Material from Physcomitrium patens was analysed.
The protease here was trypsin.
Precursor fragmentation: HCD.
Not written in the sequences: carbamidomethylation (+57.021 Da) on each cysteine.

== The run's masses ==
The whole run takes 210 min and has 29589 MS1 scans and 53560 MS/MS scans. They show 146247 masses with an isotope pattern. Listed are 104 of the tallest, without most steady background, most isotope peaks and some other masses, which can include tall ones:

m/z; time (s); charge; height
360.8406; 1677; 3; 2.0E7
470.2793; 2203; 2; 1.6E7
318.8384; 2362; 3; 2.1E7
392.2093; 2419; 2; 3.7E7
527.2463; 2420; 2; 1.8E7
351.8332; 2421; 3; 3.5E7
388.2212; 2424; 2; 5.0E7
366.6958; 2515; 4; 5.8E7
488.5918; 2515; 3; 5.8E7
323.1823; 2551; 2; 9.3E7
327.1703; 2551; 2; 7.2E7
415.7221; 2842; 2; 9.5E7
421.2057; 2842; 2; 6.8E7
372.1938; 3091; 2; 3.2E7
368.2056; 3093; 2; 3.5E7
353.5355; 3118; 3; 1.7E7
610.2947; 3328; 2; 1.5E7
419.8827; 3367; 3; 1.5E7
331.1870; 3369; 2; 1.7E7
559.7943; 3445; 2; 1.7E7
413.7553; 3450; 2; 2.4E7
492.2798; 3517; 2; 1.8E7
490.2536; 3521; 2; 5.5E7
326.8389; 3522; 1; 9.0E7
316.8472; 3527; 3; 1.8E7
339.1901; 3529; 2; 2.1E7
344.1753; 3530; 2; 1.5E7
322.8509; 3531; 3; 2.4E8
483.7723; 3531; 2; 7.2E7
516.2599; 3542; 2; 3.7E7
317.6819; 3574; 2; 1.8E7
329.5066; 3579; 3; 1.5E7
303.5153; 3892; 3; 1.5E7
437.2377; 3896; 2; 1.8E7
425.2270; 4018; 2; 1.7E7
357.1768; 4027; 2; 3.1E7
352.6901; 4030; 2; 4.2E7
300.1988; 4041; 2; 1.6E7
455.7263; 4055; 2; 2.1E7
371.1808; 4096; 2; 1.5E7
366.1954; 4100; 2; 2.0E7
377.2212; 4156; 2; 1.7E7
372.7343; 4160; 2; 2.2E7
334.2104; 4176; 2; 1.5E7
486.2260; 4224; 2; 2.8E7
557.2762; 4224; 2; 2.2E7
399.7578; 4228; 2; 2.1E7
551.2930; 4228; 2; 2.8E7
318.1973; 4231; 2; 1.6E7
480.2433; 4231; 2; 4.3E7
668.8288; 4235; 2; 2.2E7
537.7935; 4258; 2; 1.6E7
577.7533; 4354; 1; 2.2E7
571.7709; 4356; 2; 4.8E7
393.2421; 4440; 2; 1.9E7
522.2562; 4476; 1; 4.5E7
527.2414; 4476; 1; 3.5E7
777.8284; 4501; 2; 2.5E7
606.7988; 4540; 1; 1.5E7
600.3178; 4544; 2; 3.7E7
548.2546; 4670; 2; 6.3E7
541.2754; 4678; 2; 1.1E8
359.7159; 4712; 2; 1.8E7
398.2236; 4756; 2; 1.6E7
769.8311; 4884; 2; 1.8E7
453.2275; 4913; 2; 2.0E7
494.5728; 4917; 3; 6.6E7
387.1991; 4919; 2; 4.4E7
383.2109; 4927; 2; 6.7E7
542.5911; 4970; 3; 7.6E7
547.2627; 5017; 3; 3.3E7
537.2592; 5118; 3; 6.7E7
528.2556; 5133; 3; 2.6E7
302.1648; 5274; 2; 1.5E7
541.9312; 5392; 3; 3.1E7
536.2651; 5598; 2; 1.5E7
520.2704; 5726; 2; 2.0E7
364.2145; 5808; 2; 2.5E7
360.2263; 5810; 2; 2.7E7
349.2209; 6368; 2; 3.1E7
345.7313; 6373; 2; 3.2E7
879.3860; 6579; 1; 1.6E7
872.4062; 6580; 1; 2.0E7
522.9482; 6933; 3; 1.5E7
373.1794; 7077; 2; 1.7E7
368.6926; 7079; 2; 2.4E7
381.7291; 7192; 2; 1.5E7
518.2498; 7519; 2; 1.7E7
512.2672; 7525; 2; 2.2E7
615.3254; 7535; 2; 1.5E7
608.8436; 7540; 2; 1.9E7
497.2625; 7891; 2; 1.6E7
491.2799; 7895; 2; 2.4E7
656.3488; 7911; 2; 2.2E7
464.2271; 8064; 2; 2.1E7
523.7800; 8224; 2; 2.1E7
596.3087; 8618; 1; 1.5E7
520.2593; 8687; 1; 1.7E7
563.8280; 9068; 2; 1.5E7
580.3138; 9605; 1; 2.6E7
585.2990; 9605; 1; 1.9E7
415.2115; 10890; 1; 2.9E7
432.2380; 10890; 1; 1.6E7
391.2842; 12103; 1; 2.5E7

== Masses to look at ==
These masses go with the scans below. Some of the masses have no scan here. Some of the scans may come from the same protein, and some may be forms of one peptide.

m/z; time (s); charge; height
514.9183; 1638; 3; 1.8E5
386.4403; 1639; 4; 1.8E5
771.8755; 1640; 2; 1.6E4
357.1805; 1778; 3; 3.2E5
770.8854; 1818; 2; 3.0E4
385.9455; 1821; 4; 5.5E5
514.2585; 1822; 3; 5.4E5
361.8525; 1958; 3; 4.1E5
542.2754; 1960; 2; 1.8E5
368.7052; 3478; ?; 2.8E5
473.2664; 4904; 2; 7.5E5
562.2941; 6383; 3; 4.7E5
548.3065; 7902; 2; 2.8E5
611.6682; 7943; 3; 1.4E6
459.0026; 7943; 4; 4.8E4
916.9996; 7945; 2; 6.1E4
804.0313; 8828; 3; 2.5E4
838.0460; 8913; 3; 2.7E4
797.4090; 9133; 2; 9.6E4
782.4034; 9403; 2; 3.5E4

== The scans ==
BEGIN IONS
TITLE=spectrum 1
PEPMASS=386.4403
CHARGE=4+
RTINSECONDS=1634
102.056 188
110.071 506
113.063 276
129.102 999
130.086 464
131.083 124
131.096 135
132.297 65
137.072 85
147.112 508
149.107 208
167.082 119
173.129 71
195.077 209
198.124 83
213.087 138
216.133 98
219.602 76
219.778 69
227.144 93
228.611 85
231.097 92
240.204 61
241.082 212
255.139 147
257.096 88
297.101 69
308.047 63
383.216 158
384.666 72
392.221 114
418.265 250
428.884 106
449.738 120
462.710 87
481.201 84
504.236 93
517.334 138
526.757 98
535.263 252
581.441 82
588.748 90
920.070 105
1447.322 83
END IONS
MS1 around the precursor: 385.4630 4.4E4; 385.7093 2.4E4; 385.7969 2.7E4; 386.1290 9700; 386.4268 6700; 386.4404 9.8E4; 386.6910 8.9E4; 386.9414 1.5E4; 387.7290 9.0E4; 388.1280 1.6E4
Suggested sequence: EESKGNDEHVSAIK [0.99]
Source protein: a variant or close relative of 14-3-3 domain-containing protein (LOC112276004, A9SYH4)
Interpreted peaks: 102.056 = a1 | 110.071 = H immonium | 129.102 = y1-H2O | 130.086 = y1-NH3 | 147.112 = y1 | 198.124 = internal SK-H2O | 216.133 = internal SK | 228.611 = b4-H2O^2+ | 231.097 = a2 | 241.082 = b2-H2O | 383.216 = y7-H2O^2+ | 392.221 = y7^2+ | 418.265 = y4 | 428.884 = y12^3+ | 449.738 = y8^2+ | 481.201 = internal DEHV | 517.334 = y5 | 526.757 = y10-NH3^2+ | 535.263 = y10^2+

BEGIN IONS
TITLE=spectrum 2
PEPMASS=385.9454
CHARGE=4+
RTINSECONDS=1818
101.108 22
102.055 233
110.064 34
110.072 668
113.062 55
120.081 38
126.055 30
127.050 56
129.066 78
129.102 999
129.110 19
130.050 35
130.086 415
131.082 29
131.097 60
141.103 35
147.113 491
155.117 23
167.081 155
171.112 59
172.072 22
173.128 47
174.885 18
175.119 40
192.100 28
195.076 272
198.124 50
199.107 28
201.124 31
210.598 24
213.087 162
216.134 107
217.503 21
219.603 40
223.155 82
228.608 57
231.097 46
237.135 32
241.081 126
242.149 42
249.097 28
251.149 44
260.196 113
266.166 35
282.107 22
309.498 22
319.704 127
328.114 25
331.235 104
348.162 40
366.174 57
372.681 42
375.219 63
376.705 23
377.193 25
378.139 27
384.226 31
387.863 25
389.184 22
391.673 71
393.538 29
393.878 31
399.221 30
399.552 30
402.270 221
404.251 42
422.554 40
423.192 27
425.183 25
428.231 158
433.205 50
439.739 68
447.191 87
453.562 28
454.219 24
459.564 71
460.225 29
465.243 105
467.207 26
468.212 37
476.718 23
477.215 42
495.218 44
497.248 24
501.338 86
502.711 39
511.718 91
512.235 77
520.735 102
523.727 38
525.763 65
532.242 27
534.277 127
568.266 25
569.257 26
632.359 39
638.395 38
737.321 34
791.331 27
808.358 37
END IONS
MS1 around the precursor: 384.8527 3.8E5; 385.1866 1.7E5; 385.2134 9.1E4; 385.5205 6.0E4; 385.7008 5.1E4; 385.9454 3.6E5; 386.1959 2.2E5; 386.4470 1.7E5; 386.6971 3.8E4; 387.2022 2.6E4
Suggested sequence: EESKGNEEHVAAIK [0.99]
Source protein: 14-3-3 domain-containing protein (LOC112276004, A9SYH4)
Interpreted peaks: 101.108 = K immonium | 102.055 = a1 | 110.072 = H immonium | 129.102 = y1-H2O | 130.086 = y1-NH3 | 147.113 = y1 | 171.112 = internal VA | 172.072 = internal GN | 198.124 = internal SK-H2O | 216.134 = internal SK | 228.608 = b4-H2O^2+ | 231.097 = a2 | 237.135 = internal HV | 241.081 = b2-H2O | 242.149 = internal VAA | 260.196 = y2 | 319.704 = y6^2+ | 328.114 = b3-H2O | 331.235 = y3 | 366.174 = internal EHV | 375.219 = y7-H2O^2+ | 384.226 = y7^2+ | 399.221 = y11^3+ | 399.552 = y11^3+ iso1 | 402.270 = y4 | 428.231 = y12^3+ | 439.739 = y8-H2O^2+ | 495.218 = internal EEHV | 497.248 = y9-NH3^2+ | 501.338 = y5 | 511.718 = b9-H2O^2+ | 525.763 = y10-NH3^2+ | 534.277 = y10^2+ | 638.395 = y6

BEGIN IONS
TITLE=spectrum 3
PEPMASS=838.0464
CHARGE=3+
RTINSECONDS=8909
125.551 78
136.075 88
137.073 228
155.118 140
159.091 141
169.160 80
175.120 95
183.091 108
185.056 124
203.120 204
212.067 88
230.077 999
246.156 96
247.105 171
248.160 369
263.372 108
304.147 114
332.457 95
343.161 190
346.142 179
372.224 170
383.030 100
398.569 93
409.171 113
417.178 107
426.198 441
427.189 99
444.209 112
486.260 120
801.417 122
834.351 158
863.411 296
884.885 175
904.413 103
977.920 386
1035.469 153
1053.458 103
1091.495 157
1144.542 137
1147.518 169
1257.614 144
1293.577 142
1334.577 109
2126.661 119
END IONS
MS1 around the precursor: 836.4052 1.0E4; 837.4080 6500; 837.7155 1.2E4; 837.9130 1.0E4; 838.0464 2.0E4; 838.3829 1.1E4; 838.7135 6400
Suggested sequence: DNLTLWTSDMQDEVGAEDKDTK picked at isotope +1 [0.90]
Source protein: a variant or close relative of 14-3-3 domain-containing protein (LOC112276004, A9SYH4)
Interpreted peaks: 159.091 = W immonium | 212.067 = b2-H2O | 230.077 = b2 | 248.160 = y2 | 343.161 = b3 | 426.198 = b4-H2O | 444.209 = b4 | 834.351 = y15^2+ | 863.411 = y8 | 884.885 = y16^2+ | 977.920 = y17^2+

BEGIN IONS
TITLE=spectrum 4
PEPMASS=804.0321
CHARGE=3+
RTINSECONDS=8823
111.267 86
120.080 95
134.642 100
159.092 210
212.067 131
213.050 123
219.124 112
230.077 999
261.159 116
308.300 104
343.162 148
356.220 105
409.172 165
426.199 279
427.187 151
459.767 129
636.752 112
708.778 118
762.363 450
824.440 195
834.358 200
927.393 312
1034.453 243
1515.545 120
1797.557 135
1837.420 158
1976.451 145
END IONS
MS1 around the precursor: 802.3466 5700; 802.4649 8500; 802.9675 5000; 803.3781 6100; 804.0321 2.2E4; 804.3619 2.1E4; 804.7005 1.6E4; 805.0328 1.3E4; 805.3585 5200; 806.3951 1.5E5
Suggested sequence: DNLTLWTSDMQDEVGADDKEK [0.90]
Source protein: a variant or close relative of 14-3-3 domain-containing protein (LOC112276004, A9SYH4)
Interpreted peaks: 159.092 = W immonium | 212.067 = b2-H2O | 213.050 = b2-NH3 | 230.077 = b2 | 343.162 = b3 | 426.199 = b4-H2O | 427.187 = b4-NH3 | 762.363 = y7 | 834.358 = y15^2+ | 927.393 = y16^2+ | 1034.453 = y18^2+

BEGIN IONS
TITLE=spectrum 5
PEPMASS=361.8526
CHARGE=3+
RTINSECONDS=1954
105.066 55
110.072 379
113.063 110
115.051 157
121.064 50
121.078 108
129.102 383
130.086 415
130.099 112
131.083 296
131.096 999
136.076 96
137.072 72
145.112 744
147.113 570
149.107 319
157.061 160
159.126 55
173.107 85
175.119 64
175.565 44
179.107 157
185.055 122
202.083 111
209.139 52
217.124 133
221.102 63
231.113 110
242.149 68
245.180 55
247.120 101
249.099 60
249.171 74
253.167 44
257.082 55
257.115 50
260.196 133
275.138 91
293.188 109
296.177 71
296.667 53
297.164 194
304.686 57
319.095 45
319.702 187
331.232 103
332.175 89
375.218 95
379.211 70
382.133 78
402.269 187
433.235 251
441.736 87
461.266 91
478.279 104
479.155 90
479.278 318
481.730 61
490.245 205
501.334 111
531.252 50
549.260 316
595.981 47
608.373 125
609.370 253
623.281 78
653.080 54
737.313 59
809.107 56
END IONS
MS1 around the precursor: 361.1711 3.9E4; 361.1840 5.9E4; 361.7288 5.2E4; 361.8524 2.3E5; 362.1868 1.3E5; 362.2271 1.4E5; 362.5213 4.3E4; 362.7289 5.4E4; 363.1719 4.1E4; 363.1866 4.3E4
Suggested sequence: SNDEHVAAIK [0.99]
Source protein: a variant or close relative of 14-3-3 domain-containing protein (LOC112276004, A9SYH4)
Interpreted peaks: 110.072 = H immonium | 129.102 = y1-H2O | 130.086 = y1-NH3 | 147.113 = y1 | 185.055 = b2-NH3 | 202.083 = b2 | 242.149 = internal VAA | 260.196 = y2 | 319.702 = y6^2+ | 331.232 = y3 | 375.218 = y7-H2O^2+ | 379.211 = internal HVAA | 382.133 = internal DEH | 402.269 = y4 | 441.736 = y8^2+ | 490.245 = y9-NH3^2+ | 501.334 = y5

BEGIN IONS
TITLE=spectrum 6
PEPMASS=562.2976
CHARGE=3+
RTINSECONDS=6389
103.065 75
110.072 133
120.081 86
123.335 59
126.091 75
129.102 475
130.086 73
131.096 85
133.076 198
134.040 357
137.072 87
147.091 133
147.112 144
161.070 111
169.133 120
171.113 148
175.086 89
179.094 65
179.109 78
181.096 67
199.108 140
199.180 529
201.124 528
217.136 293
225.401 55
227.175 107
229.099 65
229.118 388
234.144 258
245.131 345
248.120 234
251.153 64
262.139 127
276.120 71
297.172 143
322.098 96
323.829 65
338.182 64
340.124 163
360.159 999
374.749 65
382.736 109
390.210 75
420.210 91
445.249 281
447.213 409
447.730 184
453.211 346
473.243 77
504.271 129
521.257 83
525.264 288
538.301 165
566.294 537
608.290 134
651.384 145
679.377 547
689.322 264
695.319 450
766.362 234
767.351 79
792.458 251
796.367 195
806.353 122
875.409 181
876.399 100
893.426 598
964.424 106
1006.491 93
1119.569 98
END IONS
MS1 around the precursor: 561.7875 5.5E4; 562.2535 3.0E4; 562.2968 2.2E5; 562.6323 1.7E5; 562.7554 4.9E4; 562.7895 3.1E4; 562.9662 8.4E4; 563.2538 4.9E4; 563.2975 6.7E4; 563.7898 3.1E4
Suggested sequence: LLDSHLIPTSSTGESK [0.99]
Source protein: 14-3-3 domain-containing protein (LOC112276004, A9SYH4)
Interpreted peaks: 110.072 = H immonium | 129.102 = y1-H2O | 130.086 = y1-NH3 | 147.112 = y1 | 199.180 = a2 | 227.175 = b2 | 234.144 = y2 | 276.120 = internal TSS | 338.182 = internal SHL | 340.124 = internal DSH | 420.210 = y4 | 447.213 = y9^2+ | 453.211 = internal LDSH | 521.257 = y5 | 538.301 = a5 | 566.294 = b5 | 608.290 = y6 | 651.384 = a6 | 679.377 = b6 | 695.319 = y7 | 792.458 = b7 | 796.367 = y8 | 875.409 = y9-H2O | 876.399 = y9-NH3 | 893.426 = y9 | 1006.491 = y10 | 1119.569 = y11

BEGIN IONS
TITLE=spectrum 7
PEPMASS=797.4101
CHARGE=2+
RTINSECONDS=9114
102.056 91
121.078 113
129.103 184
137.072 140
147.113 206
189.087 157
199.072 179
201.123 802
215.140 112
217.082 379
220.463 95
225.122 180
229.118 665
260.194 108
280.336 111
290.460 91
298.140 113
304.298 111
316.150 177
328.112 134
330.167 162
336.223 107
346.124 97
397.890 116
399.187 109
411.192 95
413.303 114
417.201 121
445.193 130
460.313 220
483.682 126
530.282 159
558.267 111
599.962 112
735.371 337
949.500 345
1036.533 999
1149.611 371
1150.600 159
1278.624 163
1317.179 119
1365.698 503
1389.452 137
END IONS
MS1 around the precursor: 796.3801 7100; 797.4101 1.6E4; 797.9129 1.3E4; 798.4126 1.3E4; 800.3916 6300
Suggested sequence: VESELSTICDSILK [0.99]
Source protein: a variant or close relative of 14-3-3 domain-containing protein (LOC112276004, A9SYH4)
Interpreted peaks: 102.056 = E immonium | 129.103 = y1-H2O | 147.113 = y1 | 189.087 = internal ST | 199.072 = internal ES-H2O | 201.123 = a2 | 215.140 = internal TI | 217.082 = internal ES | 229.118 = b2 | 260.194 = y2 | 298.140 = b3-H2O | 316.150 = b3 | 328.112 = internal ESE-H2O | 330.167 = internal SEL | 346.124 = internal ESE | 417.201 = a4 | 445.193 = b4 | 460.313 = y4 | 735.371 = y6 | 949.500 = y8 | 1036.533 = y9 | 1149.611 = y10 | 1365.698 = y12

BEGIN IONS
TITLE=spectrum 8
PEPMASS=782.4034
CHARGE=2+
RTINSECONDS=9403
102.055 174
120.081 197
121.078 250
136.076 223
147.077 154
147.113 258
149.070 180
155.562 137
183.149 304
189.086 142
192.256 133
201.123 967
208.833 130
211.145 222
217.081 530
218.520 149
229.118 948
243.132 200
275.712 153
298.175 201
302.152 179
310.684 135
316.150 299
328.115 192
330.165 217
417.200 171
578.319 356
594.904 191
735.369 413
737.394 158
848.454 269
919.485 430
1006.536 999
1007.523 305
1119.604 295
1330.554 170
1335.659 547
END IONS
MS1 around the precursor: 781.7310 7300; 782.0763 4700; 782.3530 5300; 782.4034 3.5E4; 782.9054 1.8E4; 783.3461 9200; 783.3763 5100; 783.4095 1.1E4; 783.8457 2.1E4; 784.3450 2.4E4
Suggested sequence: VESELSAICDSILK [0.99]
Source protein: 14-3-3 domain-containing protein (LOC112276004, A9SYH4)
Interpreted peaks: 102.055 = E immonium | 147.113 = y1 | 189.086 = internal ES-CO | 201.123 = a2 | 217.081 = internal ES | 229.118 = b2 | 243.132 = internal EL | 316.150 = b3 | 330.165 = internal SEL | 417.200 = internal SELS | 735.369 = y6 | 848.454 = y7 | 919.485 = y8 | 1119.604 = y10

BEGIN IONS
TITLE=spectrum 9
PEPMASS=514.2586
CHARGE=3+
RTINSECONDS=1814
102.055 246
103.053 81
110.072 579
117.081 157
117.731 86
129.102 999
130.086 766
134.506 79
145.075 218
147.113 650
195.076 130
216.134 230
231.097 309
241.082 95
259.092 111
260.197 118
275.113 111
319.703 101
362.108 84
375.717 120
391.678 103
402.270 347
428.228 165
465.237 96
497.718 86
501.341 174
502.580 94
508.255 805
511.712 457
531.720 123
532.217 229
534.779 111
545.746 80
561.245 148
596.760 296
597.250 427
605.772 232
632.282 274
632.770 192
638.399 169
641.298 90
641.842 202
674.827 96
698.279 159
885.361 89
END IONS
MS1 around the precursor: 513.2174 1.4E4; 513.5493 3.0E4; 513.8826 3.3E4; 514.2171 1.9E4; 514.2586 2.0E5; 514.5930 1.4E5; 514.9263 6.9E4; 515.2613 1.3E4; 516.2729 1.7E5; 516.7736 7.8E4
The same neutral mass as scan 2, at another charge and at about the same time. The peaks in common include scan 2's y1, y2, y4, y5, y6, y6^2+ and y12^3+.
Suggested sequence: EESKGNEEHVAAIK [0.99]
Source protein: 14-3-3 domain-containing protein (LOC112276004, A9SYH4)
Interpreted peaks: 102.055 = a1 | 110.072 = H immonium | 129.102 = y1-H2O | 130.086 = y1-NH3 | 147.113 = y1 | 216.134 = internal SK | 231.097 = a2 | 241.082 = b2-H2O | 259.092 = b2 | 260.197 = y2 | 319.703 = y6^2+ | 402.270 = y4 | 428.228 = y12^3+ | 501.341 = y5 | 508.255 = precursor-H2O^3+ | 511.712 = b9-H2O^2+ | 561.245 = b10-H2O^2+ | 596.760 = b11-H2O^2+ | 605.772 = b11^2+ | 632.282 = b12-H2O^2+ | 632.770 = b12-NH3^2+ | 638.399 = y6 | 641.842 = y12^2+ | 885.361 = b8-H2O

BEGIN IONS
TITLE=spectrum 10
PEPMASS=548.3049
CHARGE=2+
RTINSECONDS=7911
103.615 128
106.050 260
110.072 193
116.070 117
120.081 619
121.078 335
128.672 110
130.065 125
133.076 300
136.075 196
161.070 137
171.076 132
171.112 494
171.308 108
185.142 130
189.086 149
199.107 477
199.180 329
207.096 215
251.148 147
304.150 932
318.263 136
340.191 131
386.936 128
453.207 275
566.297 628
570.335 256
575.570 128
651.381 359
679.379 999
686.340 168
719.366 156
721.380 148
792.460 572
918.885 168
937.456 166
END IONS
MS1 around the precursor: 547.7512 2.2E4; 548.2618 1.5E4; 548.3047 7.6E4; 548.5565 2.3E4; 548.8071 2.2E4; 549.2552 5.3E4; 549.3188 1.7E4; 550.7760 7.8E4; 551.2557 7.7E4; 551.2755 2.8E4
Compared with scan 6, the neutral mass is about 589.28 Da lighter. The peaks in common include that scan's b5, b6 and b7. Shifted by that mass: that scan's y8 to 207.096 (y2 here), y9 to 304.150 (y3 here).
Suggested sequence: LLDSHLIPTS [0.98]
Source protein: 14-3-3 domain-containing protein (LOC112276004, A9SYH4)
Interpreted peaks: 106.050 = y1 | 110.072 = H immonium | 171.112 = internal PT-CO | 189.086 = y2-H2O | 199.107 = internal PT | 199.180 = a2 | 207.096 = y2 | 251.148 = internal HL | 304.150 = y3 | 340.191 = b6^2+ | 453.207 = internal LDSH | 566.297 = b5 | 651.381 = a6 | 679.379 = b6 | 792.460 = b7

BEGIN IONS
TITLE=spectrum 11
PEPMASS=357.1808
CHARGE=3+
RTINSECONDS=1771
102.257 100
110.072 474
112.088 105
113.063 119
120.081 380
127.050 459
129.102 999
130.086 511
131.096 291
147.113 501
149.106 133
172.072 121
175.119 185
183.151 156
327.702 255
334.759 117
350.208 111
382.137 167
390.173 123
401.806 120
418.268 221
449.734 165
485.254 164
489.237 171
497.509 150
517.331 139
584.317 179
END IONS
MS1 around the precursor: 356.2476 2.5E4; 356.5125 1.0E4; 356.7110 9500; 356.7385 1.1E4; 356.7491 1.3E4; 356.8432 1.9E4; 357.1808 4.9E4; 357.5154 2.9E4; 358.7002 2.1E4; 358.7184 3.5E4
Compared with scan 1, the neutral mass is about 473.21 Da lighter. Shared peaks include scan 1's y1, y4, y5 and y8^2+.
Suggested sequence: GNDEHVSAIK [0.99]
Source protein: a variant or close relative of 14-3-3 domain-containing protein (LOC112276004, A9SYH4)
Interpreted peaks: 110.072 = H immonium | 129.102 = y1-H2O | 130.086 = y1-NH3 | 147.113 = y1 | 172.072 = b2 | 327.702 = y6^2+ | 382.137 = internal DEH | 418.268 = y4 | 449.734 = y8^2+ | 517.331 = y5

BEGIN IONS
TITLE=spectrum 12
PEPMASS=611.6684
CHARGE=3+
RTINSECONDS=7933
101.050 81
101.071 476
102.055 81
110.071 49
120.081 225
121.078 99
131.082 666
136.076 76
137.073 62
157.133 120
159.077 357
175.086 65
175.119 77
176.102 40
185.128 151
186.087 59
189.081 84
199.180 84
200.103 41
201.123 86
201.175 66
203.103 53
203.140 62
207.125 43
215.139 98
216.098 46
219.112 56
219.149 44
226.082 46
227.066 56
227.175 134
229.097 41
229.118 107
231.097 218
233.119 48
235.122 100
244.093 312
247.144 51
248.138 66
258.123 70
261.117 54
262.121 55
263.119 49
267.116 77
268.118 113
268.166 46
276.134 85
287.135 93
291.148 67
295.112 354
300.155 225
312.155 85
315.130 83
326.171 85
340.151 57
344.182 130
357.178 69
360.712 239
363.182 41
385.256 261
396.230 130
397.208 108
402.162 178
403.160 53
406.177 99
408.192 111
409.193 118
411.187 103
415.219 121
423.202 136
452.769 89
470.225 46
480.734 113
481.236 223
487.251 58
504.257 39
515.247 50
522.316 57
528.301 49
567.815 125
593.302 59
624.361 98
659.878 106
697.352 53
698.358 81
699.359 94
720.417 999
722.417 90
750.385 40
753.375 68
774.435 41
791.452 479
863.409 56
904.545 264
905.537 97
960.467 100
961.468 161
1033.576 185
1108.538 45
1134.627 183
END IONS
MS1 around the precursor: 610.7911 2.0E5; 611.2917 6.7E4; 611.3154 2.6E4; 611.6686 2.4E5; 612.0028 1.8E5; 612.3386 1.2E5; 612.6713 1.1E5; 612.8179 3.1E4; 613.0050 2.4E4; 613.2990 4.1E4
Suggested sequence: SAQDIALTELAPTHPIR [0.99]
Source protein: 14-3-3 domain-containing protein (LOC112276004, A9SYH4)
Interpreted peaks: 101.071 = Q immonium | 102.055 = E immonium | 110.071 = H immonium | 131.082 = a2 | 159.077 = b2 | 175.119 = y1 | 287.135 = b3 | 300.155 = internal DIA | 315.130 = internal AQD | 326.171 = internal LTE-H2O | 344.182 = internal LTE | 357.178 = internal QDI | 360.712 = y6^2+ | 385.256 = y3 | 396.230 = y7^2+ | 402.162 = b4 | 415.219 = internal ALTE | 452.769 = y8^2+ | 487.251 = a5 | 515.247 = b5 | 522.316 = y4 | 567.815 = y10^2+ | 624.361 = y11^2+ | 659.878 = y12^2+ | 720.417 = y6 | 791.452 = y7 | 904.545 = y8 | 1033.576 = y9 | 1134.627 = y10

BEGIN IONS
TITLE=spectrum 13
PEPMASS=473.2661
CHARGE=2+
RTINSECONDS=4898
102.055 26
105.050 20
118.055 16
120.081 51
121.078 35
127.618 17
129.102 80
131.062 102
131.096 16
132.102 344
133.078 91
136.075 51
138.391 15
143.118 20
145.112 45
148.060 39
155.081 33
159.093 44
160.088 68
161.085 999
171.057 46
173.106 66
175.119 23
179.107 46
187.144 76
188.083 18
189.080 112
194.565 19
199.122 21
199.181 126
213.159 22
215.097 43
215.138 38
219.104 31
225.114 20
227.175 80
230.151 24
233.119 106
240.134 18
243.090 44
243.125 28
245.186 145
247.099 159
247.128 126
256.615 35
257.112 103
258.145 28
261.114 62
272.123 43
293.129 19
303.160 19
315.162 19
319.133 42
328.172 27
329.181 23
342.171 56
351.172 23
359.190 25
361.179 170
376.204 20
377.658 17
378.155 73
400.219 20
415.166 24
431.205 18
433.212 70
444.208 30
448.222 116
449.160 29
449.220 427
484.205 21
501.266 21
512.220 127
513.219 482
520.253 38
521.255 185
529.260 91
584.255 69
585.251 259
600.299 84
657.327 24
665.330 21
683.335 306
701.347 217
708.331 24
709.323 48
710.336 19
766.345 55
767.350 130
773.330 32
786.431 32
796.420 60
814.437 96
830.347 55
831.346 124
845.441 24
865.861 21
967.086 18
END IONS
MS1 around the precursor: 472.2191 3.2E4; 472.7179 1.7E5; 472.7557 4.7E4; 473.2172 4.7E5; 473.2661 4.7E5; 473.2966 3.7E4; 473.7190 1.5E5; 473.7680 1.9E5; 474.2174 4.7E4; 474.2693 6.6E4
Suggested sequence: KEAAEATLL [0.99]
Source protein: 14-3-3 domain-containing protein (LOC112276004, A9SYH4)
Interpreted peaks: 102.055 = E immonium | 132.102 = y1 | 227.175 = y2-H2O | 230.151 = a2 | 240.134 = b2-H2O | 245.186 = y2 | 258.145 = b2 | 329.181 = b3 | 342.171 = b7-H2O^2+ | 400.219 = b4 | 501.266 = a5 | 529.260 = b5 | 600.299 = b6 | 683.335 = b7-H2O | 701.347 = b7 | 786.431 = a8 | 796.420 = b8-H2O | 814.437 = b8

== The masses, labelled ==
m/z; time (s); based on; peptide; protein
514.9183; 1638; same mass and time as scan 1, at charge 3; EESKGNDEHVSAIK; a variant or close relative of 14-3-3 domain-containing protein (A9SYH4)
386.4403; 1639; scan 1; EESKGNDEHVSAIK; a variant or close relative of 14-3-3 domain-containing protein (A9SYH4)
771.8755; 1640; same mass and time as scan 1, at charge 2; EESKGNDEHVSAIK; a variant or close relative of 14-3-3 domain-containing protein (A9SYH4)
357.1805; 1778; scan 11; GNDEHVSAIK; a variant or close relative of 14-3-3 domain-containing protein (A9SYH4)
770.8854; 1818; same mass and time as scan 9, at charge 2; EESKGNEEHVAAIK; 14-3-3 domain-containing protein (A9SYH4)
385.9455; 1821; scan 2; EESKGNEEHVAAIK; 14-3-3 domain-containing protein (A9SYH4)
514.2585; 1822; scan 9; EESKGNEEHVAAIK; 14-3-3 domain-containing protein (A9SYH4)
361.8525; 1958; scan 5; SNDEHVAAIK; a variant or close relative of 14-3-3 domain-containing protein (A9SYH4)
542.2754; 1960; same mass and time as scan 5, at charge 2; SNDEHVAAIK; a variant or close relative of 14-3-3 domain-containing protein (A9SYH4)
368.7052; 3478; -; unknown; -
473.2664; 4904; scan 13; KEAAEATLL; 14-3-3 domain-containing protein (A9SYH4)
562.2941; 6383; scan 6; LLDSHLIPTSSTGESK; 14-3-3 domain-containing protein (A9SYH4)
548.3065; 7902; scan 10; LLDSHLIPTS; 14-3-3 domain-containing protein (A9SYH4)
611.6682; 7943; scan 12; SAQDIALTELAPTHPIR; 14-3-3 domain-containing protein (A9SYH4)
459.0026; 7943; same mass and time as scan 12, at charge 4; SAQDIALTELAPTHPIR; 14-3-3 domain-containing protein (A9SYH4)
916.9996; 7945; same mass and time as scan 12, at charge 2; SAQDIALTELAPTHPIR; 14-3-3 domain-containing protein (A9SYH4)
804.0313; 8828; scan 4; DNLTLWTSDMQDEVGADDKEK; a variant or close relative of 14-3-3 domain-containing protein (A9SYH4)
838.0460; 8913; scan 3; DNLTLWTSDMQDEVGAEDKDTK picked at isotope +1; a variant or close relative of 14-3-3 domain-containing protein (A9SYH4)
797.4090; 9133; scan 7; VESELSTICDSILK; a variant or close relative of 14-3-3 domain-containing protein (A9SYH4)
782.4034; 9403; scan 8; VESELSAICDSILK; 14-3-3 domain-containing protein (A9SYH4)

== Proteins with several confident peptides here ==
- Scans 1, 2, 3, 4, 5, 6, 7, 8, 9, 10, 11, 12 and 13: 12 peptides of 14-3-3 domain-containing protein (LOC112276004, A9SYH4) or of its close relatives.